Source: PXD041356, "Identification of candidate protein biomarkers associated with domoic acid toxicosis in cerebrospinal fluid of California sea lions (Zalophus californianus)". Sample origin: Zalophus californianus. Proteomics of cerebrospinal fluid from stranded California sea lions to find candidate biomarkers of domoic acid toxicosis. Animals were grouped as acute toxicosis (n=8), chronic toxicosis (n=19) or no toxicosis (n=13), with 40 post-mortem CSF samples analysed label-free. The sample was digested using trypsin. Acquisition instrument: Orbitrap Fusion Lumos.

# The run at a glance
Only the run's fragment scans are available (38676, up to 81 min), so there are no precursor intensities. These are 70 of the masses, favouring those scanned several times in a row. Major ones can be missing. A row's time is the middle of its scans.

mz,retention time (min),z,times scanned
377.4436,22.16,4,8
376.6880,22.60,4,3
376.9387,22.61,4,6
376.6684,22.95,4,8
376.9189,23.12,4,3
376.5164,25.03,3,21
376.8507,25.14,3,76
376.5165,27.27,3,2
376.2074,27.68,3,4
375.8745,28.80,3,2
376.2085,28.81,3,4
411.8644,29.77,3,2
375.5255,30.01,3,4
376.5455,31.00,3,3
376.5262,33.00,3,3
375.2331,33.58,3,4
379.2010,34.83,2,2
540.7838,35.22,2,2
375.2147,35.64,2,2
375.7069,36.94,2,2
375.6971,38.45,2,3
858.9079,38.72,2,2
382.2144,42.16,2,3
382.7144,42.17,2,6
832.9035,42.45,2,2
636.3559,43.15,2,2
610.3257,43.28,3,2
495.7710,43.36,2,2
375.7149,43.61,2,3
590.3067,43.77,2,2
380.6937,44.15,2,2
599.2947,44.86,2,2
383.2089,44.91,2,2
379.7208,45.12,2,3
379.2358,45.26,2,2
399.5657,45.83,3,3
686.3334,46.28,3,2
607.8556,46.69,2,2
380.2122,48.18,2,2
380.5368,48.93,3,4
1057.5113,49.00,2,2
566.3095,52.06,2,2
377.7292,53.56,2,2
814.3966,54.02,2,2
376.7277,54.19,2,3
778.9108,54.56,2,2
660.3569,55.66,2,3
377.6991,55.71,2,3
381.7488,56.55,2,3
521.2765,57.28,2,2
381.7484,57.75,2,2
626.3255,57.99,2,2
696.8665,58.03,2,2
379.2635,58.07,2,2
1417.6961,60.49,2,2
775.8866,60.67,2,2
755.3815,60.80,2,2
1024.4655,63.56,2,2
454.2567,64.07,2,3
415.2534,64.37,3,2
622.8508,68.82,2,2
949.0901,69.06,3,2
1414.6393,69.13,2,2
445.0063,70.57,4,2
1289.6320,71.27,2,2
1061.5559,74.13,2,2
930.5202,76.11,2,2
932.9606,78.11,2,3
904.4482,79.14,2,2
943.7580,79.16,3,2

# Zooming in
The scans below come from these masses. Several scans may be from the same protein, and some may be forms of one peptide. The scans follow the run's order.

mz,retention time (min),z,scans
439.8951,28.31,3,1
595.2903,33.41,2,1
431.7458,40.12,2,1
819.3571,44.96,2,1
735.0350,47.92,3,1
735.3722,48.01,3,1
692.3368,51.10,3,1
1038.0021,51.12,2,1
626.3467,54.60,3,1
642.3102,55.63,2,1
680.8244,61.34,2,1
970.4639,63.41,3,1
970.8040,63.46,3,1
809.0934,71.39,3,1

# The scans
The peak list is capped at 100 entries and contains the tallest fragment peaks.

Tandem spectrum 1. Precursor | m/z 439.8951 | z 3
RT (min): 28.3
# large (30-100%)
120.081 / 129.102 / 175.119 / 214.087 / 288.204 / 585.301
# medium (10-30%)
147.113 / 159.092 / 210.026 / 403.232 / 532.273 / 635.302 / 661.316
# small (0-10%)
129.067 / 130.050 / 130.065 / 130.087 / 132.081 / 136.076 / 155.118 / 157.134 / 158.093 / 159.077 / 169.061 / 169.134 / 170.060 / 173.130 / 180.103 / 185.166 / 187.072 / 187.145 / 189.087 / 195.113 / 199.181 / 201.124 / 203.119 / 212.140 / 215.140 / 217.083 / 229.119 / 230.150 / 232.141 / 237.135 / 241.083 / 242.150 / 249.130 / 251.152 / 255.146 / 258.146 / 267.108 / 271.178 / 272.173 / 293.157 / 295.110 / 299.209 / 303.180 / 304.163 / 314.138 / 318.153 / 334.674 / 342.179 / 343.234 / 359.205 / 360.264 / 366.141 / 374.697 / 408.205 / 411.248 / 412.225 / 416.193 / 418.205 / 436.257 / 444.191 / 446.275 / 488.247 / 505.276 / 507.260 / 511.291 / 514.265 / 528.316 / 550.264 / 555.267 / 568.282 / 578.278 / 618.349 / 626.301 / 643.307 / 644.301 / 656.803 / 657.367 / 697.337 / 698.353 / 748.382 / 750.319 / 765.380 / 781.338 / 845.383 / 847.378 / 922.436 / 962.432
First choice: KTIQGEEEDLR, 0.99
Protein: Alpha-soluble NSF attachment protein isoform X1 (NAPA, A0A6J2F8B0)
Ion assignments:
175.119 y(1)
288.204 y(2)
403.232 y(3)
532.273 y(4)
661.316 y(5)
847.378 y(7)
230.150 b(2)
343.234 b(3)
528.316 b(5)
657.367 b(6)
158.093 y(1)-17
271.178 y(2)-17
514.265 y(4)-18
643.307 y(5)-18
212.140 b(2)-18
511.291 b(5)-17
Probable co-eluting peptide: KHEAFESDLAAHQDR [z=4] - y(3) 418.205, y(4) 555.267, y(5) 626.301, y(6) 697.337

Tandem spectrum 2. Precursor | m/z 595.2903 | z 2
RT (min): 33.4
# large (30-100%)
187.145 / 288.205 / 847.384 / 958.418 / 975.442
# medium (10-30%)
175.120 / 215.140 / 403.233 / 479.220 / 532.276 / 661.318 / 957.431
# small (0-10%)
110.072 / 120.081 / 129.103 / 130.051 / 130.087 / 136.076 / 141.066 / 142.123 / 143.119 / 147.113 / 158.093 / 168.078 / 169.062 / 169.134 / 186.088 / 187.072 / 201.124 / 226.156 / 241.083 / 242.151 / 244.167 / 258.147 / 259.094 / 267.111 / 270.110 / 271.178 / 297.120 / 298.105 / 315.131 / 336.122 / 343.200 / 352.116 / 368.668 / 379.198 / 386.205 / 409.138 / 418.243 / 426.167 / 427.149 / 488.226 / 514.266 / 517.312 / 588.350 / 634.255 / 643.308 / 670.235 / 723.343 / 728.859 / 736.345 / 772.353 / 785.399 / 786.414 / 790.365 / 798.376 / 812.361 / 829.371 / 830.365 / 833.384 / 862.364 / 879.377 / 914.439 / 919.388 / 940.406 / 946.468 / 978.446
Against scan 1, this peptide measures about 128.10 Da lighter. Shared peaks include scan 1's y(1), y(2), y(3), y(4), y(5) and y(7). Moved by the same mass: scan 1's b(3) to 215.140 (b(2) here).
First choice: TIQGEEEDLR, 0.99
Protein: Alpha-soluble NSF attachment protein isoform X1 (NAPA, A0A6J2F8B0)
Ion assignments:
175.120 y(1)
288.205 y(2)
403.233 y(3)
532.276 y(4)
661.318 y(5)
790.365 y(6)
847.384 y(7)
975.442 y(8)
488.226 y(8)^2
215.140 b(2)
343.200 b(3)
158.093 y(1)-17
271.178 y(2)-17
386.205 y(3)-17
514.266 y(4)-18
643.308 y(5)-18
772.353 y(6)-18
829.371 y(7)-18
830.365 y(7)-17
957.431 y(8)-18
958.418 y(8)-17
479.220 y(8)-18^2
187.145 a(2)
169.062 internal GE-18
186.088 internal QG
187.072 internal GE
241.083 internal EE-18
242.151 internal IQ
259.094 internal EE
297.120 internal QGE-18
315.131 internal QGE

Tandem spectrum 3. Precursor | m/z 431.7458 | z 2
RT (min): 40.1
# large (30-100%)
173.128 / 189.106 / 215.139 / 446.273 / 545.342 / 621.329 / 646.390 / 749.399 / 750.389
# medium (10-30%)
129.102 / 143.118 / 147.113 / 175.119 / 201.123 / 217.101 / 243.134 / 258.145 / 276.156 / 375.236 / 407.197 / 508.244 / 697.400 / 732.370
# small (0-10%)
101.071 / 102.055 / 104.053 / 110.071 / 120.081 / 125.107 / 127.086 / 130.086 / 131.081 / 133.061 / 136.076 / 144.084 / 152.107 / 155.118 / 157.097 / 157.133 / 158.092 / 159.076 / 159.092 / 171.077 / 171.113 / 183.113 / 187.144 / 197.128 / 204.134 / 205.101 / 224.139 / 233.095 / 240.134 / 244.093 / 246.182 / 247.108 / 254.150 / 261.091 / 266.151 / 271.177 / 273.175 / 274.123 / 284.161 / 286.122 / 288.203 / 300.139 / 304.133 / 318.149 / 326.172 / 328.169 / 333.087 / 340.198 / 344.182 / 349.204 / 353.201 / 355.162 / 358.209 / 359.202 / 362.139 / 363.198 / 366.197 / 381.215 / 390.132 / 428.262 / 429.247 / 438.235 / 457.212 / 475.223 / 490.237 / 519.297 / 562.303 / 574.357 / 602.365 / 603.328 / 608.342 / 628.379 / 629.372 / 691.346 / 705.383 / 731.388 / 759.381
First choice: LTSC[+57.0215]IIR, 0.25
Protein: ATP-binding cassette sub-family C member 6 (ABCC6, A0A6J2EMJ4), if the peptide is right
Ion assignments:
175.119 y(1)
288.203 y(2)
749.399 y(6)
215.139 b(2)
158.092 y(1)-17
271.177 y(2)-17
731.388 y(6)-18
732.370 y(6)-17
366.197 y(6)-18^2
197.128 b(2)-18
284.161 b(3)-18
187.144 a(2)

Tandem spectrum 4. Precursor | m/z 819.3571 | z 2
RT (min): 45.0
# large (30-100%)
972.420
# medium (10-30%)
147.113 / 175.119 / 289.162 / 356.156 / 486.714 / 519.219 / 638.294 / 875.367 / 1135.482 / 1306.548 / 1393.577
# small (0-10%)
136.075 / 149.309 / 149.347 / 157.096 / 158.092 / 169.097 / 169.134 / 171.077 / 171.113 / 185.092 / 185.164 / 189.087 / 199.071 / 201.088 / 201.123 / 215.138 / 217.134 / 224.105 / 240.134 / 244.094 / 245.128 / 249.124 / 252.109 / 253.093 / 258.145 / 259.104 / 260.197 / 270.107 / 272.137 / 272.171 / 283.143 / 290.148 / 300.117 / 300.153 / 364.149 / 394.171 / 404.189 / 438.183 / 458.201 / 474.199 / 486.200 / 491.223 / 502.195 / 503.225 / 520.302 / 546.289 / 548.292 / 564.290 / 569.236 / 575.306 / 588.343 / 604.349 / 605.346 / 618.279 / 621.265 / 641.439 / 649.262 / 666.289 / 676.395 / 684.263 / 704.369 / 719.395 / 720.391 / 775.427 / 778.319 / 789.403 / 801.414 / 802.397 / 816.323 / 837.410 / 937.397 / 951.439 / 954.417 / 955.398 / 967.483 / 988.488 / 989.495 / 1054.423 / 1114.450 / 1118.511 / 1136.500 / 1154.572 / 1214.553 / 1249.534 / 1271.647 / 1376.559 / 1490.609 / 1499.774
First choice: FPSGNYPPC[+57.0215]VDDNR, 0.99
Protein: Glutathione S-transferase LANCL1 (LANCL1, A0A6J2CS56)
Ion assignments:
175.119 y(1)
289.162 y(2)
404.189 y(3)
519.219 y(4)
618.279 y(5)
778.319 y(6)
875.367 y(7)
438.183 y(7)^2
972.420 y(8)
486.714 y(8)^2
1135.482 y(9)
1249.534 y(10)
1306.548 y(11)
1393.577 y(12)
245.128 b(2)
503.225 b(5)
666.289 b(6)
158.092 y(1)-17
272.137 y(2)-17
954.417 y(8)-18
955.398 y(8)-17
1376.559 y(12)-17
486.200 b(5)-17
649.262 b(6)-17
217.134 a(2)
638.294 a(6)
157.096 internal PS-28
185.092 internal PS
259.104 internal SGN
356.156 internal PSGN
569.236 internal PPC[+57.0215]VD
684.263 internal PPC[+57.0215]VDD
136.075 imm. Y

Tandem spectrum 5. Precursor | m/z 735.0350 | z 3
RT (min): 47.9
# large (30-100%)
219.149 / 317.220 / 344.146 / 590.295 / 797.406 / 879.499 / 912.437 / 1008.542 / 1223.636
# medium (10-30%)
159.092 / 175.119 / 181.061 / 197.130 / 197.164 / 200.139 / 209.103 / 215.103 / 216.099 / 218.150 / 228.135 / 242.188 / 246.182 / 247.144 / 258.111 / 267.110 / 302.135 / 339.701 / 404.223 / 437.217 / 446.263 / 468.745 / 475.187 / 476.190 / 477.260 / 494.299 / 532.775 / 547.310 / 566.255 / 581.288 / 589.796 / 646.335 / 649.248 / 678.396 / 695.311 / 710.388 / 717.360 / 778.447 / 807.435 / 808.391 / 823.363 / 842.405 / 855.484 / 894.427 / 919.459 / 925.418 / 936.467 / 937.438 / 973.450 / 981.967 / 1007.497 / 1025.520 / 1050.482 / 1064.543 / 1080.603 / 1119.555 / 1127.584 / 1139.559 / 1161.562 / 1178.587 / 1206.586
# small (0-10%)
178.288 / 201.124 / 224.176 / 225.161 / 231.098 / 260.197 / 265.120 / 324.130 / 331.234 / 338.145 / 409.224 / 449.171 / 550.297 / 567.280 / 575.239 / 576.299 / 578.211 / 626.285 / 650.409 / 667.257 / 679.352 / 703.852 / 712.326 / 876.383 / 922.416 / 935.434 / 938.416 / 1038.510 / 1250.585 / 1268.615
First choice: KLLDAHEEQNIDSYTEAVK, 0.99
Protein: Alpha-soluble NSF attachment protein isoform X1 (NAPA, A0A6J2F8B0)
Ion assignments:
246.182 y(2)
317.220 y(3)
446.263 y(4)
547.310 y(5)
797.406 y(7)
912.437 y(8)
1025.520 y(9)
1139.559 y(10)
242.188 b(2)
678.396 b(6)
339.701 b(6)^2
807.435 b(7)
404.223 b(7)^2
468.745 b(8)^2
1064.543 b(9)
532.775 b(9)^2
1178.587 b(10)
589.796 b(10)^2
646.335 b(11)^2
703.852 b(12)^2
894.427 y(8)-18
1250.585 y(11)-17
224.176 b(2)-18
225.161 b(2)-17
919.459 b(8)-17
1161.562 b(10)-17
581.288 b(10)-17^2
935.434 b(16)-17^2
302.135 internal TEA
324.130 internal DAH
338.145 internal AHE
437.217 internal LDAH
590.295 b(10)^2+i

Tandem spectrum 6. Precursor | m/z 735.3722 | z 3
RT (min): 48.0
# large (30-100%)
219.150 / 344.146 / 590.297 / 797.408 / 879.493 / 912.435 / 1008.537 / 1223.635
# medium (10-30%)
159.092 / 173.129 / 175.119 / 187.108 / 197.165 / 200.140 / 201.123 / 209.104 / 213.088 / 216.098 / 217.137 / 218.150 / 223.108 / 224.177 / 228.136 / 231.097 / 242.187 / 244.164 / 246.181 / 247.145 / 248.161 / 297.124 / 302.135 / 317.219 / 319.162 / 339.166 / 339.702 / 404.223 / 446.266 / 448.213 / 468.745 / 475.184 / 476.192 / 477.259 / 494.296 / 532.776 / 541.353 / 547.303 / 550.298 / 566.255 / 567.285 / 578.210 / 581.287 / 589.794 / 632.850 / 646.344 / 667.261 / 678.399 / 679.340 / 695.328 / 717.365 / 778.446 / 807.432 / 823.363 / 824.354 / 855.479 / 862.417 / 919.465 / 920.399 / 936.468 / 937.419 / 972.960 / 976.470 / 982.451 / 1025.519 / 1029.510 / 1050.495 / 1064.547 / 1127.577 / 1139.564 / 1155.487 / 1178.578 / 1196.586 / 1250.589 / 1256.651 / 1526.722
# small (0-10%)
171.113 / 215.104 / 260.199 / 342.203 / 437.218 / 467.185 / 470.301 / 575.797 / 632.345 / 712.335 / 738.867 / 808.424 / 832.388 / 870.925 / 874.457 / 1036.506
First choice: KLLDAHEEQNIDSYTEAVK isolated at M+1, 0.99
Protein: Alpha-soluble NSF attachment protein isoform X1 (NAPA, A0A6J2F8B0)
Ion assignments:
246.181 y(2)
317.219 y(3)
446.266 y(4)
547.303 y(5)
797.408 y(7)
912.435 y(8)
1025.519 y(9)
1139.564 y(10)
242.187 b(2)
470.301 b(4)
678.399 b(6)
339.702 b(6)^2
807.432 b(7)
404.223 b(7)^2
936.468 b(8)
468.745 b(8)^2
1064.547 b(9)
532.776 b(9)^2
1178.578 b(10)
589.794 b(10)^2
646.344 b(11)^2
448.213 y(8)-17^2
1250.589 y(11)-17
823.363 y(14)-17^2
972.960 y(17)-17^2
224.177 b(2)-18
919.465 b(8)-17
581.287 b(10)-17^2
695.328 b(12)-17^2
302.135 internal TEA
342.203 internal LLD
437.218 internal LDAH
590.297 b(10)^2+i

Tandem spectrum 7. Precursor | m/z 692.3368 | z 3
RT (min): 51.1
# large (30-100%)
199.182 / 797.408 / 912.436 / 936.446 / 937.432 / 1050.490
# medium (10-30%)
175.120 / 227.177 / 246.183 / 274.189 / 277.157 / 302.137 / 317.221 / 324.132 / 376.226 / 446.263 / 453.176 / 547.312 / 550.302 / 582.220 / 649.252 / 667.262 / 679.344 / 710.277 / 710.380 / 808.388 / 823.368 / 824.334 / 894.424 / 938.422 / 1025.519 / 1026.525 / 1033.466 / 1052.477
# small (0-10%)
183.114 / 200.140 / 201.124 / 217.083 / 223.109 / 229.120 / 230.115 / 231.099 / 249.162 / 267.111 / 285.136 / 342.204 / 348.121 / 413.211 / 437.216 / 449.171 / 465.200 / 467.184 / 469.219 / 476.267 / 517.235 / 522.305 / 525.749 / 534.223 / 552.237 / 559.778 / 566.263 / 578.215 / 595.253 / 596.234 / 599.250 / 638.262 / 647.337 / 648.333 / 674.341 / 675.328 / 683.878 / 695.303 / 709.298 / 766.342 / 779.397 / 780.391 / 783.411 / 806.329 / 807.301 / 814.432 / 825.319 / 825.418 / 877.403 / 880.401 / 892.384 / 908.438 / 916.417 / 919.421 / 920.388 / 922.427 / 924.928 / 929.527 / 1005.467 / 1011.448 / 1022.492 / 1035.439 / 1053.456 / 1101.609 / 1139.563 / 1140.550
Against scan 5, this peptide measures about 128.09 Da lighter. Recurring here: that scan's y(2), y(3), y(4), y(5), y(7), y(8), y(9) and y(10). Moved by the same mass, divided by the ion's charge: scan 5's b(6) to 550.302 (b(5) here), b(7) to 679.344 (b(6) here), b(9) to 936.446 (b(8) here), b(10) to 1050.490 (b(9) here), b(10)^2 to 525.749 (b(9)^2 here).
First choice: LLDAHEEQNIDSYTEAVK, 0.99
Protein: Alpha-soluble NSF attachment protein isoform X1 (NAPA, A0A6J2F8B0)
Ion assignments:
246.183 y(2)
317.221 y(3)
446.263 y(4)
547.312 y(5)
710.380 y(6)
797.408 y(7)
912.436 y(8)
1025.519 y(9)
1139.563 y(10)
924.928 y(16)^2
227.177 b(2)
342.204 b(3)
550.302 b(5)
679.344 b(6)
808.388 b(7)
936.446 b(8)
1050.490 b(9)
525.749 b(9)^2
779.397 y(7)-18
894.424 y(8)-18
823.368 y(14)-17^2
919.421 b(8)-17
1033.466 b(9)-17
517.235 b(9)-17^2
199.182 a(2)
522.305 a(5)
780.391 a(7)
1022.492 a(9)
201.124 internal LD-28
229.120 internal LD
231.099 internal TE
267.111 internal HE
302.137 internal TEA
324.132 internal DAH
437.216 internal LDAH
453.176 internal DAHE
465.200 internal YTEA
1026.525 y(9)+i

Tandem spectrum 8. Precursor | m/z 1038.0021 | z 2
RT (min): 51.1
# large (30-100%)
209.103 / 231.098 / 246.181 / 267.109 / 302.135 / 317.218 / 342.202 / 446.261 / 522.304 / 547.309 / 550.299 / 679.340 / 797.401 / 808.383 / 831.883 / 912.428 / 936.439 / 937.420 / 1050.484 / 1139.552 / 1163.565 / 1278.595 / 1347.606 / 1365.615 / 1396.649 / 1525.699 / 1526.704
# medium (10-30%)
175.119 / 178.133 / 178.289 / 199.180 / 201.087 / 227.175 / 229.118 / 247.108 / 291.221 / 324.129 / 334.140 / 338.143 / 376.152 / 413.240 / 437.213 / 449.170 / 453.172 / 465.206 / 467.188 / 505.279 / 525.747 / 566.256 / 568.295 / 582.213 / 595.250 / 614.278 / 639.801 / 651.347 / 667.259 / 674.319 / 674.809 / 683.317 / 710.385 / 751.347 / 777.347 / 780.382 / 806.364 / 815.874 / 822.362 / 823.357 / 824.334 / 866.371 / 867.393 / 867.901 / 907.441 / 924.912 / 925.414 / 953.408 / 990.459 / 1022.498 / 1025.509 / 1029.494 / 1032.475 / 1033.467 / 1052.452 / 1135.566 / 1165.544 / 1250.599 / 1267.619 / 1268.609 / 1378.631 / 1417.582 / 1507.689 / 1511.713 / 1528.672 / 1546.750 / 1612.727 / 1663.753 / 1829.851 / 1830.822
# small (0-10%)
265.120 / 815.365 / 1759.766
The same neutral mass as scan 7, at another charge and at about the same time. Recurring here: scan 7's y(3), y(4), y(5), y(7), y(8), y(9), y(10) and y(16)^2.
First choice: LLDAHEEQNIDSYTEAVK, 0.99
Protein: Alpha-soluble NSF attachment protein isoform X1 (NAPA, A0A6J2F8B0)
Ion assignments:
246.181 y(2)
317.218 y(3)
446.261 y(4)
547.309 y(5)
797.401 y(7)
912.428 y(8)
1025.509 y(9)
1139.552 y(10)
1267.619 y(11)
1396.649 y(12)
1525.699 y(13)
831.883 y(14)^2
867.393 y(15)^2
924.912 y(16)^2
227.175 b(2)
342.202 b(3)
413.240 b(4)
550.299 b(5)
679.340 b(6)
808.383 b(7)
936.439 b(8)
1050.484 b(9)
525.747 b(9)^2
1163.565 b(10)
1278.595 b(11)
639.801 b(11)^2
1365.615 b(12)
683.317 b(12)^2
1528.672 b(13)
815.365 b(14)^2
780.382 y(7)-17
1250.599 y(11)-17
1378.631 y(12)-18
1507.689 y(13)-18
1830.822 y(16)-18
1032.475 b(9)-18
1033.467 b(9)-17
1347.606 b(12)-18
674.319 b(12)-18^2
674.809 b(12)-17^2
1612.727 b(14)-17
806.364 b(14)-18^2
199.180 a(2)
522.304 a(5)
651.347 a(6)
1135.566 a(10)
1029.494 p-17^2
201.087 internal EA
209.103 internal AH
229.118 internal LD
231.098 internal TE
247.108 internal YT-18
265.120 internal YT
267.109 internal HE
302.135 internal TEA
324.129 internal DAH
338.143 internal AHE
437.213 internal LDAH
453.172 internal DAHE
467.188 internal AHEE
815.874 b(14)^2+i
867.901 y(15)^2+i
925.414 y(16)^2+i
1526.704 y(13)+i

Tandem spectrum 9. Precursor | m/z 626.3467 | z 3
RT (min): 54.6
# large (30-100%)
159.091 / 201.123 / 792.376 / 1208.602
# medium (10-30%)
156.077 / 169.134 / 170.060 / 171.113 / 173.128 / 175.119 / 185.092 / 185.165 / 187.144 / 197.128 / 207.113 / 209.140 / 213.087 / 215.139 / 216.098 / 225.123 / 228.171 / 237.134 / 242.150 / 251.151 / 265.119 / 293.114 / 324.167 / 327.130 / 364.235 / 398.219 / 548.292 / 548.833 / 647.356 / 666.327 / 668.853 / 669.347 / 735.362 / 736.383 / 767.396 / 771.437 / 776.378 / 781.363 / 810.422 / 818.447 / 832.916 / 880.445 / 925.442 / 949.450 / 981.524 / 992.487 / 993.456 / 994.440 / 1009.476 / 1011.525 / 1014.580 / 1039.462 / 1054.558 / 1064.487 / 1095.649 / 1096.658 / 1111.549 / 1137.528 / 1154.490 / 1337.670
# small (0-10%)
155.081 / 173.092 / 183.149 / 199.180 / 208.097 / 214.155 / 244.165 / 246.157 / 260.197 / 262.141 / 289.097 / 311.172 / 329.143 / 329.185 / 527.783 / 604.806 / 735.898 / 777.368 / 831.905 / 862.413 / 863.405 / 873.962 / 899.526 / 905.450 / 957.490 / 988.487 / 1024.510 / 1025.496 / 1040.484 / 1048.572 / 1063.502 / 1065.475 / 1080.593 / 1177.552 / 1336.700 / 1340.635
First choice: LQSLVKPSVDYVC[+57.0215]QLK, 0.99
Protein: Glutathione S-transferase LANCL1 (LANCL1, A0A6J2CS56)
Ion assignments:
260.197 y(2)
548.292 y(4)
647.356 y(5)
810.422 y(6)
925.442 y(7)
1024.510 y(8)
1111.549 y(9)
1208.602 y(10)
604.806 y(10)^2
1336.700 y(11)
668.853 y(11)^2
818.447 y(14)^2
242.150 b(2)
329.185 b(3)
873.962 y(15)-17^2
225.123 b(2)-17
311.172 b(3)-18
736.383 b(13)-18^2
214.155 a(2)

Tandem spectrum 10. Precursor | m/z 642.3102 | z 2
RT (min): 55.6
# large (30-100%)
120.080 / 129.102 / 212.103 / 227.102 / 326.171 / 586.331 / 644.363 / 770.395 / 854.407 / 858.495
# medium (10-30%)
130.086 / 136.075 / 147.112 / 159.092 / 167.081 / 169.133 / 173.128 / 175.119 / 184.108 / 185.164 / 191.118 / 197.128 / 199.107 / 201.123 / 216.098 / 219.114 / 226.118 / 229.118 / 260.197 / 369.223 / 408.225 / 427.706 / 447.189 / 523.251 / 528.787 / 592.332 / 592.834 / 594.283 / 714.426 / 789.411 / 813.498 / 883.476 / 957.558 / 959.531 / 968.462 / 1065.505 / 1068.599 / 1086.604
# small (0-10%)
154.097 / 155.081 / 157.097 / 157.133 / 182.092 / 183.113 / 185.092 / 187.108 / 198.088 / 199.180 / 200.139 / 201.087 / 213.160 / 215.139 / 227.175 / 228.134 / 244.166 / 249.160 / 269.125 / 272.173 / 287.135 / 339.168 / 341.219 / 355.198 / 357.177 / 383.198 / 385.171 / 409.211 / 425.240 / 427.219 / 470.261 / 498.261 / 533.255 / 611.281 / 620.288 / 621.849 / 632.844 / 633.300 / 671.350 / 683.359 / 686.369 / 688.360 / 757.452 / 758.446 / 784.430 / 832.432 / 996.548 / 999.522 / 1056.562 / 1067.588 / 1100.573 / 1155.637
First choice: AFPNPYADFNK, 0.99
Protein: Glutathione S-transferase LANCL1 (LANCL1, A0A6J2CS56)
Ion assignments:
147.112 y(1)
408.225 y(3)
523.251 y(4)
594.283 y(5)
854.407 y(7)
427.706 y(7)^2
968.462 y(8)
1065.505 y(9)
533.255 y(9)^2
219.114 b(2)
129.102 y(1)-18
130.086 y(1)-17
191.118 a(2)
633.300 p-18^2
447.189 internal PYAD
120.080 imm. F
136.075 imm. Y
Probable co-eluting peptide: VPEVTLPSEALK [z=2] - b(2) 197.128, y(2) 260.197, b(3) 326.171, b(4) 425.240, y(6) 644.363, y(7) 757.452, y(8) 858.495, y(9) 957.558, y(10) 1086.604

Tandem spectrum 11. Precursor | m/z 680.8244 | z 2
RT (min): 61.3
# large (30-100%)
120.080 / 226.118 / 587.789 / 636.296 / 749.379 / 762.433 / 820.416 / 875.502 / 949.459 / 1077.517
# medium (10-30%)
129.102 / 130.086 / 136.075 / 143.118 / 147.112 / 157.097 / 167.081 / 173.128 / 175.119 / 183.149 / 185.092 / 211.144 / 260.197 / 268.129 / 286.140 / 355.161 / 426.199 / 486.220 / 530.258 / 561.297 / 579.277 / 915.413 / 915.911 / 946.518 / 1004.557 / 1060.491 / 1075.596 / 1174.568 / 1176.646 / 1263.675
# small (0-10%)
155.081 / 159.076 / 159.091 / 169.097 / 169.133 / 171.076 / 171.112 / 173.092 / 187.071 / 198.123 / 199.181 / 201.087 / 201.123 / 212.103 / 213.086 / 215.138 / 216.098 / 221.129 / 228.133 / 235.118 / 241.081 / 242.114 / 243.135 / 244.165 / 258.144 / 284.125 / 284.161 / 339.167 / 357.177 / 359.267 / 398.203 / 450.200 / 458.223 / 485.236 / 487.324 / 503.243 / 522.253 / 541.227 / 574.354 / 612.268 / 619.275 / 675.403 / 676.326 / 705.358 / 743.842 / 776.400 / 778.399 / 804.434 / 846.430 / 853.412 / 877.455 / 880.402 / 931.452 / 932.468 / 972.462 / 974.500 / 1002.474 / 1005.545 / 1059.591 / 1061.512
First choice: ADPQEAINCLMR, 0.99
Protein: Alpha-soluble NSF attachment protein isoform X1 (NAPA, A0A6J2F8B0)
Ion assignments:
175.119 y(1)
522.253 y(4)
636.296 y(5)
749.379 y(6)
820.416 y(7)
949.459 y(8)
1077.517 y(9)
1174.568 y(10)
587.789 y(10)^2
187.071 b(2)
284.125 b(3)
541.227 b(5)
612.268 b(6)
619.275 y(5)-17
931.452 y(8)-18
1060.491 y(9)-17
530.258 y(9)-18^2
579.277 y(10)-17^2
159.076 a(2)
355.161 internal PQE
426.199 internal PQEA

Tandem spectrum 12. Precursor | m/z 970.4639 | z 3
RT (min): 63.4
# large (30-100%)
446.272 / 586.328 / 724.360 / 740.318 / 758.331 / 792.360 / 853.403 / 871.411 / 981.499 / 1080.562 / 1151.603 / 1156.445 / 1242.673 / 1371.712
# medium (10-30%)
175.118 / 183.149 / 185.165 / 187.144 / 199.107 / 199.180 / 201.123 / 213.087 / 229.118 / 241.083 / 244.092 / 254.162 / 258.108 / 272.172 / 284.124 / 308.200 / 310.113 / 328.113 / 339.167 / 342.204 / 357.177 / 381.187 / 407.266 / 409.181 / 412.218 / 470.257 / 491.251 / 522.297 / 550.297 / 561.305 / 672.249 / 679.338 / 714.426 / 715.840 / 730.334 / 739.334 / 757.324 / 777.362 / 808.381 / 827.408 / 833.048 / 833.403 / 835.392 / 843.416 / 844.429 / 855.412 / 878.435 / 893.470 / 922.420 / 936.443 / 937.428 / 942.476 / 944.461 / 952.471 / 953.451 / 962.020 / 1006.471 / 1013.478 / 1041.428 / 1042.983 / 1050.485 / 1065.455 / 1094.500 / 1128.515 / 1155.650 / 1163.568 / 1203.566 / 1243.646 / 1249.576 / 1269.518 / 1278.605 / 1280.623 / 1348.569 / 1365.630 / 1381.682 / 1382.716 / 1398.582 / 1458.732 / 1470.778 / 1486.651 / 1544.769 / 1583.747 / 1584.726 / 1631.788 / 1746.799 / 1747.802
Against scan 8, this peptide measures about 834.38 Da heavier. Recurring here: that scan's b(5), b(6), b(7), b(8), b(9), b(10), b(11) and b(12). Shifted by that mass: that scan's y(2) to 1080.562 (y(9) here), y(3) to 1151.603 (y(10) here), y(5) to 1381.682 (y(12) here), y(7) to 1631.788 (y(14) here), y(8) to 1746.799 (y(15) here).
First choice: LLDAHEEQNIDSYTEAVKEYDAISR, 0.98
Protein: Alpha-soluble NSF attachment protein isoform X1 (NAPA, A0A6J2F8B0)
Ion assignments:
175.118 y(1)
446.272 y(4)
561.305 y(5)
724.360 y(6)
853.403 y(7)
981.499 y(8)
491.251 y(8)^2
1080.562 y(9)
1151.603 y(10)
1381.682 y(12)
1544.769 y(13)
1631.788 y(14)
1746.799 y(15)
342.204 b(3)
550.297 b(5)
679.338 b(6)
808.381 b(7)
936.443 b(8)
1050.485 b(9)
1163.568 b(10)
1278.605 b(11)
1365.630 b(12)
835.392 y(7)-18
1042.983 y(18)-17^2
199.180 a(2)
1747.802 y(15)+i

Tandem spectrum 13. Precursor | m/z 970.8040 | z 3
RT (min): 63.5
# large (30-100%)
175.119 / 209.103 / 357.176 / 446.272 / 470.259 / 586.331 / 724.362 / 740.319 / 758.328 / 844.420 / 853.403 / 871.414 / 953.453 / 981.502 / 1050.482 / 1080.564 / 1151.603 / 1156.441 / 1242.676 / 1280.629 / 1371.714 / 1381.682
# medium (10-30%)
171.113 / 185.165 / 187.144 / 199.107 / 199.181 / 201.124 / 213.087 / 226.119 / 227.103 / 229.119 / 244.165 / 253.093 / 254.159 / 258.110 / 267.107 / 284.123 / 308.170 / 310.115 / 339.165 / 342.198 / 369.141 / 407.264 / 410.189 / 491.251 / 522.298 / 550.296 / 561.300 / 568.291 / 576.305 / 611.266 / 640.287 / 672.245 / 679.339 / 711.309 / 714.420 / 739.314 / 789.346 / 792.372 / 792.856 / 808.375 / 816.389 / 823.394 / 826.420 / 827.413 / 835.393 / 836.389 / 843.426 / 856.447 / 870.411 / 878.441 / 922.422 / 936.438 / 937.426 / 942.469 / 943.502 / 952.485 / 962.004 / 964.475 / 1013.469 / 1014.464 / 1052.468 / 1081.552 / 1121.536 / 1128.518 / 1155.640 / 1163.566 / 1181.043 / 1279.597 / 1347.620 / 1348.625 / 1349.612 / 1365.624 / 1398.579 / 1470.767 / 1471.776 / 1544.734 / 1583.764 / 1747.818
First choice: LLDAHEEQNIDSYTEAVKEYDAISR isolated at M+1, 0.99
Protein: Alpha-soluble NSF attachment protein isoform X1 (NAPA, A0A6J2F8B0)
Ion assignments:
175.119 y(1)
446.272 y(4)
561.300 y(5)
724.362 y(6)
853.403 y(7)
981.502 y(8)
491.251 y(8)^2
1080.564 y(9)
1151.603 y(10)
576.305 y(10)^2
1381.682 y(12)
816.389 y(14)^2
342.198 b(3)
550.296 b(5)
679.339 b(6)
808.375 b(7)
936.438 b(8)
1050.482 b(9)
1163.566 b(10)
1365.624 b(12)
835.393 y(7)-18
1347.620 b(12)-18
199.181 a(2)
522.298 a(5)
836.389 y(7)-18+i
1348.625 b(12)-18+i

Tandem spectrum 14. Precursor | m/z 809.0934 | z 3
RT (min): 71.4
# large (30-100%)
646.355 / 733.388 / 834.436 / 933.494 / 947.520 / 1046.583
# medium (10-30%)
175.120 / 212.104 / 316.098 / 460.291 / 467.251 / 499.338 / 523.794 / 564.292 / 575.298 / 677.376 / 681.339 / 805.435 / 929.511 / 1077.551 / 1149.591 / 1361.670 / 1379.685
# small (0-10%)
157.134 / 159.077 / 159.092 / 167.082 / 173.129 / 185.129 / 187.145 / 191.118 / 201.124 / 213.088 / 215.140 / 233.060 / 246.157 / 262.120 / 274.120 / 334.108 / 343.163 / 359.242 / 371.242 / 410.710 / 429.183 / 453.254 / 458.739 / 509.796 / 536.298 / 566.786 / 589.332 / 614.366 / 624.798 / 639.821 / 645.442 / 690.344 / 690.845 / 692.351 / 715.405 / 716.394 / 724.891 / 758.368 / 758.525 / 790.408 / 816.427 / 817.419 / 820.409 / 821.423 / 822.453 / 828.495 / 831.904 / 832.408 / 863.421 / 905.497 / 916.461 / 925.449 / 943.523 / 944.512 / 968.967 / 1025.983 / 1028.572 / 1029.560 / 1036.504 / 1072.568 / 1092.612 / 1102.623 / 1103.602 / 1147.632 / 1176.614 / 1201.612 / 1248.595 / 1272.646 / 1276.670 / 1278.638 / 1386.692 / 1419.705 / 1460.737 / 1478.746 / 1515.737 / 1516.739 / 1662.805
First choice: IAQNHIQQICETVLTSGETLAR, 0.99
Protein: Glutathione S-transferase LANCL1 (LANCL1, A0A6J2CS56)
Ion assignments:
175.120 y(1)
246.157 y(2)
359.242 y(3)
460.291 y(4)
589.332 y(5)
646.355 y(6)
733.388 y(7)
834.436 y(8)
947.520 y(9)
1147.632 y(11)
1276.670 y(12)
185.129 b(2)
564.292 b(5)
677.376 b(6)
805.435 b(7)
933.494 b(8)
467.251 b(8)^2
1046.583 b(9)
523.794 b(9)^2
1149.591 b(10)
575.298 b(10)^2
1278.638 b(11)
639.821 b(11)^2
1379.685 b(12)
690.344 b(12)^2
1478.746 b(13)
816.427 y(8)-18
929.511 y(9)-18
916.461 b(8)-17
458.739 b(8)-17^2
1028.572 b(9)-18
1029.560 b(9)-17
566.786 b(10)-17^2
1361.670 b(12)-18
681.339 b(12)-18^2
1460.737 b(13)-18
157.134 a(2)
536.298 a(5)
905.497 a(8)
173.129 internal TV-28
187.145 internal LT-28
201.124 internal TV
215.140 internal LT
233.060 internal CE
316.098 internal CET-18
334.108 internal CET
690.845 b(12)^2+i

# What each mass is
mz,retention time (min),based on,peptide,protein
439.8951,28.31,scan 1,KTIQGEEEDLR,NAPA
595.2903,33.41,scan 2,TIQGEEEDLR,NAPA
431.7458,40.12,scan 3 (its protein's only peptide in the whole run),LTSC[+57.0215]IIR (only a guess),"ABCC6, if the peptide is right (rests on one peptide)"
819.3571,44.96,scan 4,FPSGNYPPC[+57.0215]VDDNR,LANCL1
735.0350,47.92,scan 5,KLLDAHEEQNIDSYTEAVK,NAPA
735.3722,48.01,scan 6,KLLDAHEEQNIDSYTEAVK isolated at M+1,NAPA
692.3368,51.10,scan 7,LLDAHEEQNIDSYTEAVK,NAPA
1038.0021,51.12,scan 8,LLDAHEEQNIDSYTEAVK,NAPA
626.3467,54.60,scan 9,LQSLVKPSVDYVC[+57.0215]QLK,LANCL1
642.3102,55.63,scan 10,AFPNPYADFNK,LANCL1
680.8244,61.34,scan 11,ADPQEAINCLMR,NAPA
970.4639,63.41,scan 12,LLDAHEEQNIDSYTEAVKEYDAISR,NAPA
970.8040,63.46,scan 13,LLDAHEEQNIDSYTEAVKEYDAISR isolated at M+1,NAPA
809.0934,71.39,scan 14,IAQNHIQQICETVLTSGETLAR,LANCL1

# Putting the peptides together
- Scans 1, 2, 5, 6, 7, 8, 11, 12 and 13: 6 peptides of Alpha-soluble NSF attachment protein isoform X1 (NAPA, A0A6J2F8B0). These scans cover residues 95-106, 246-271 and 285-295 of its 295 residues.
- Scans 4, 9, 10 and 14: 4 peptides of Glutathione S-transferase LANCL1 (LANCL1, A0A6J2CS56). These scans cover residues 5-15, 174-195 and 240-269 of its 399 residues.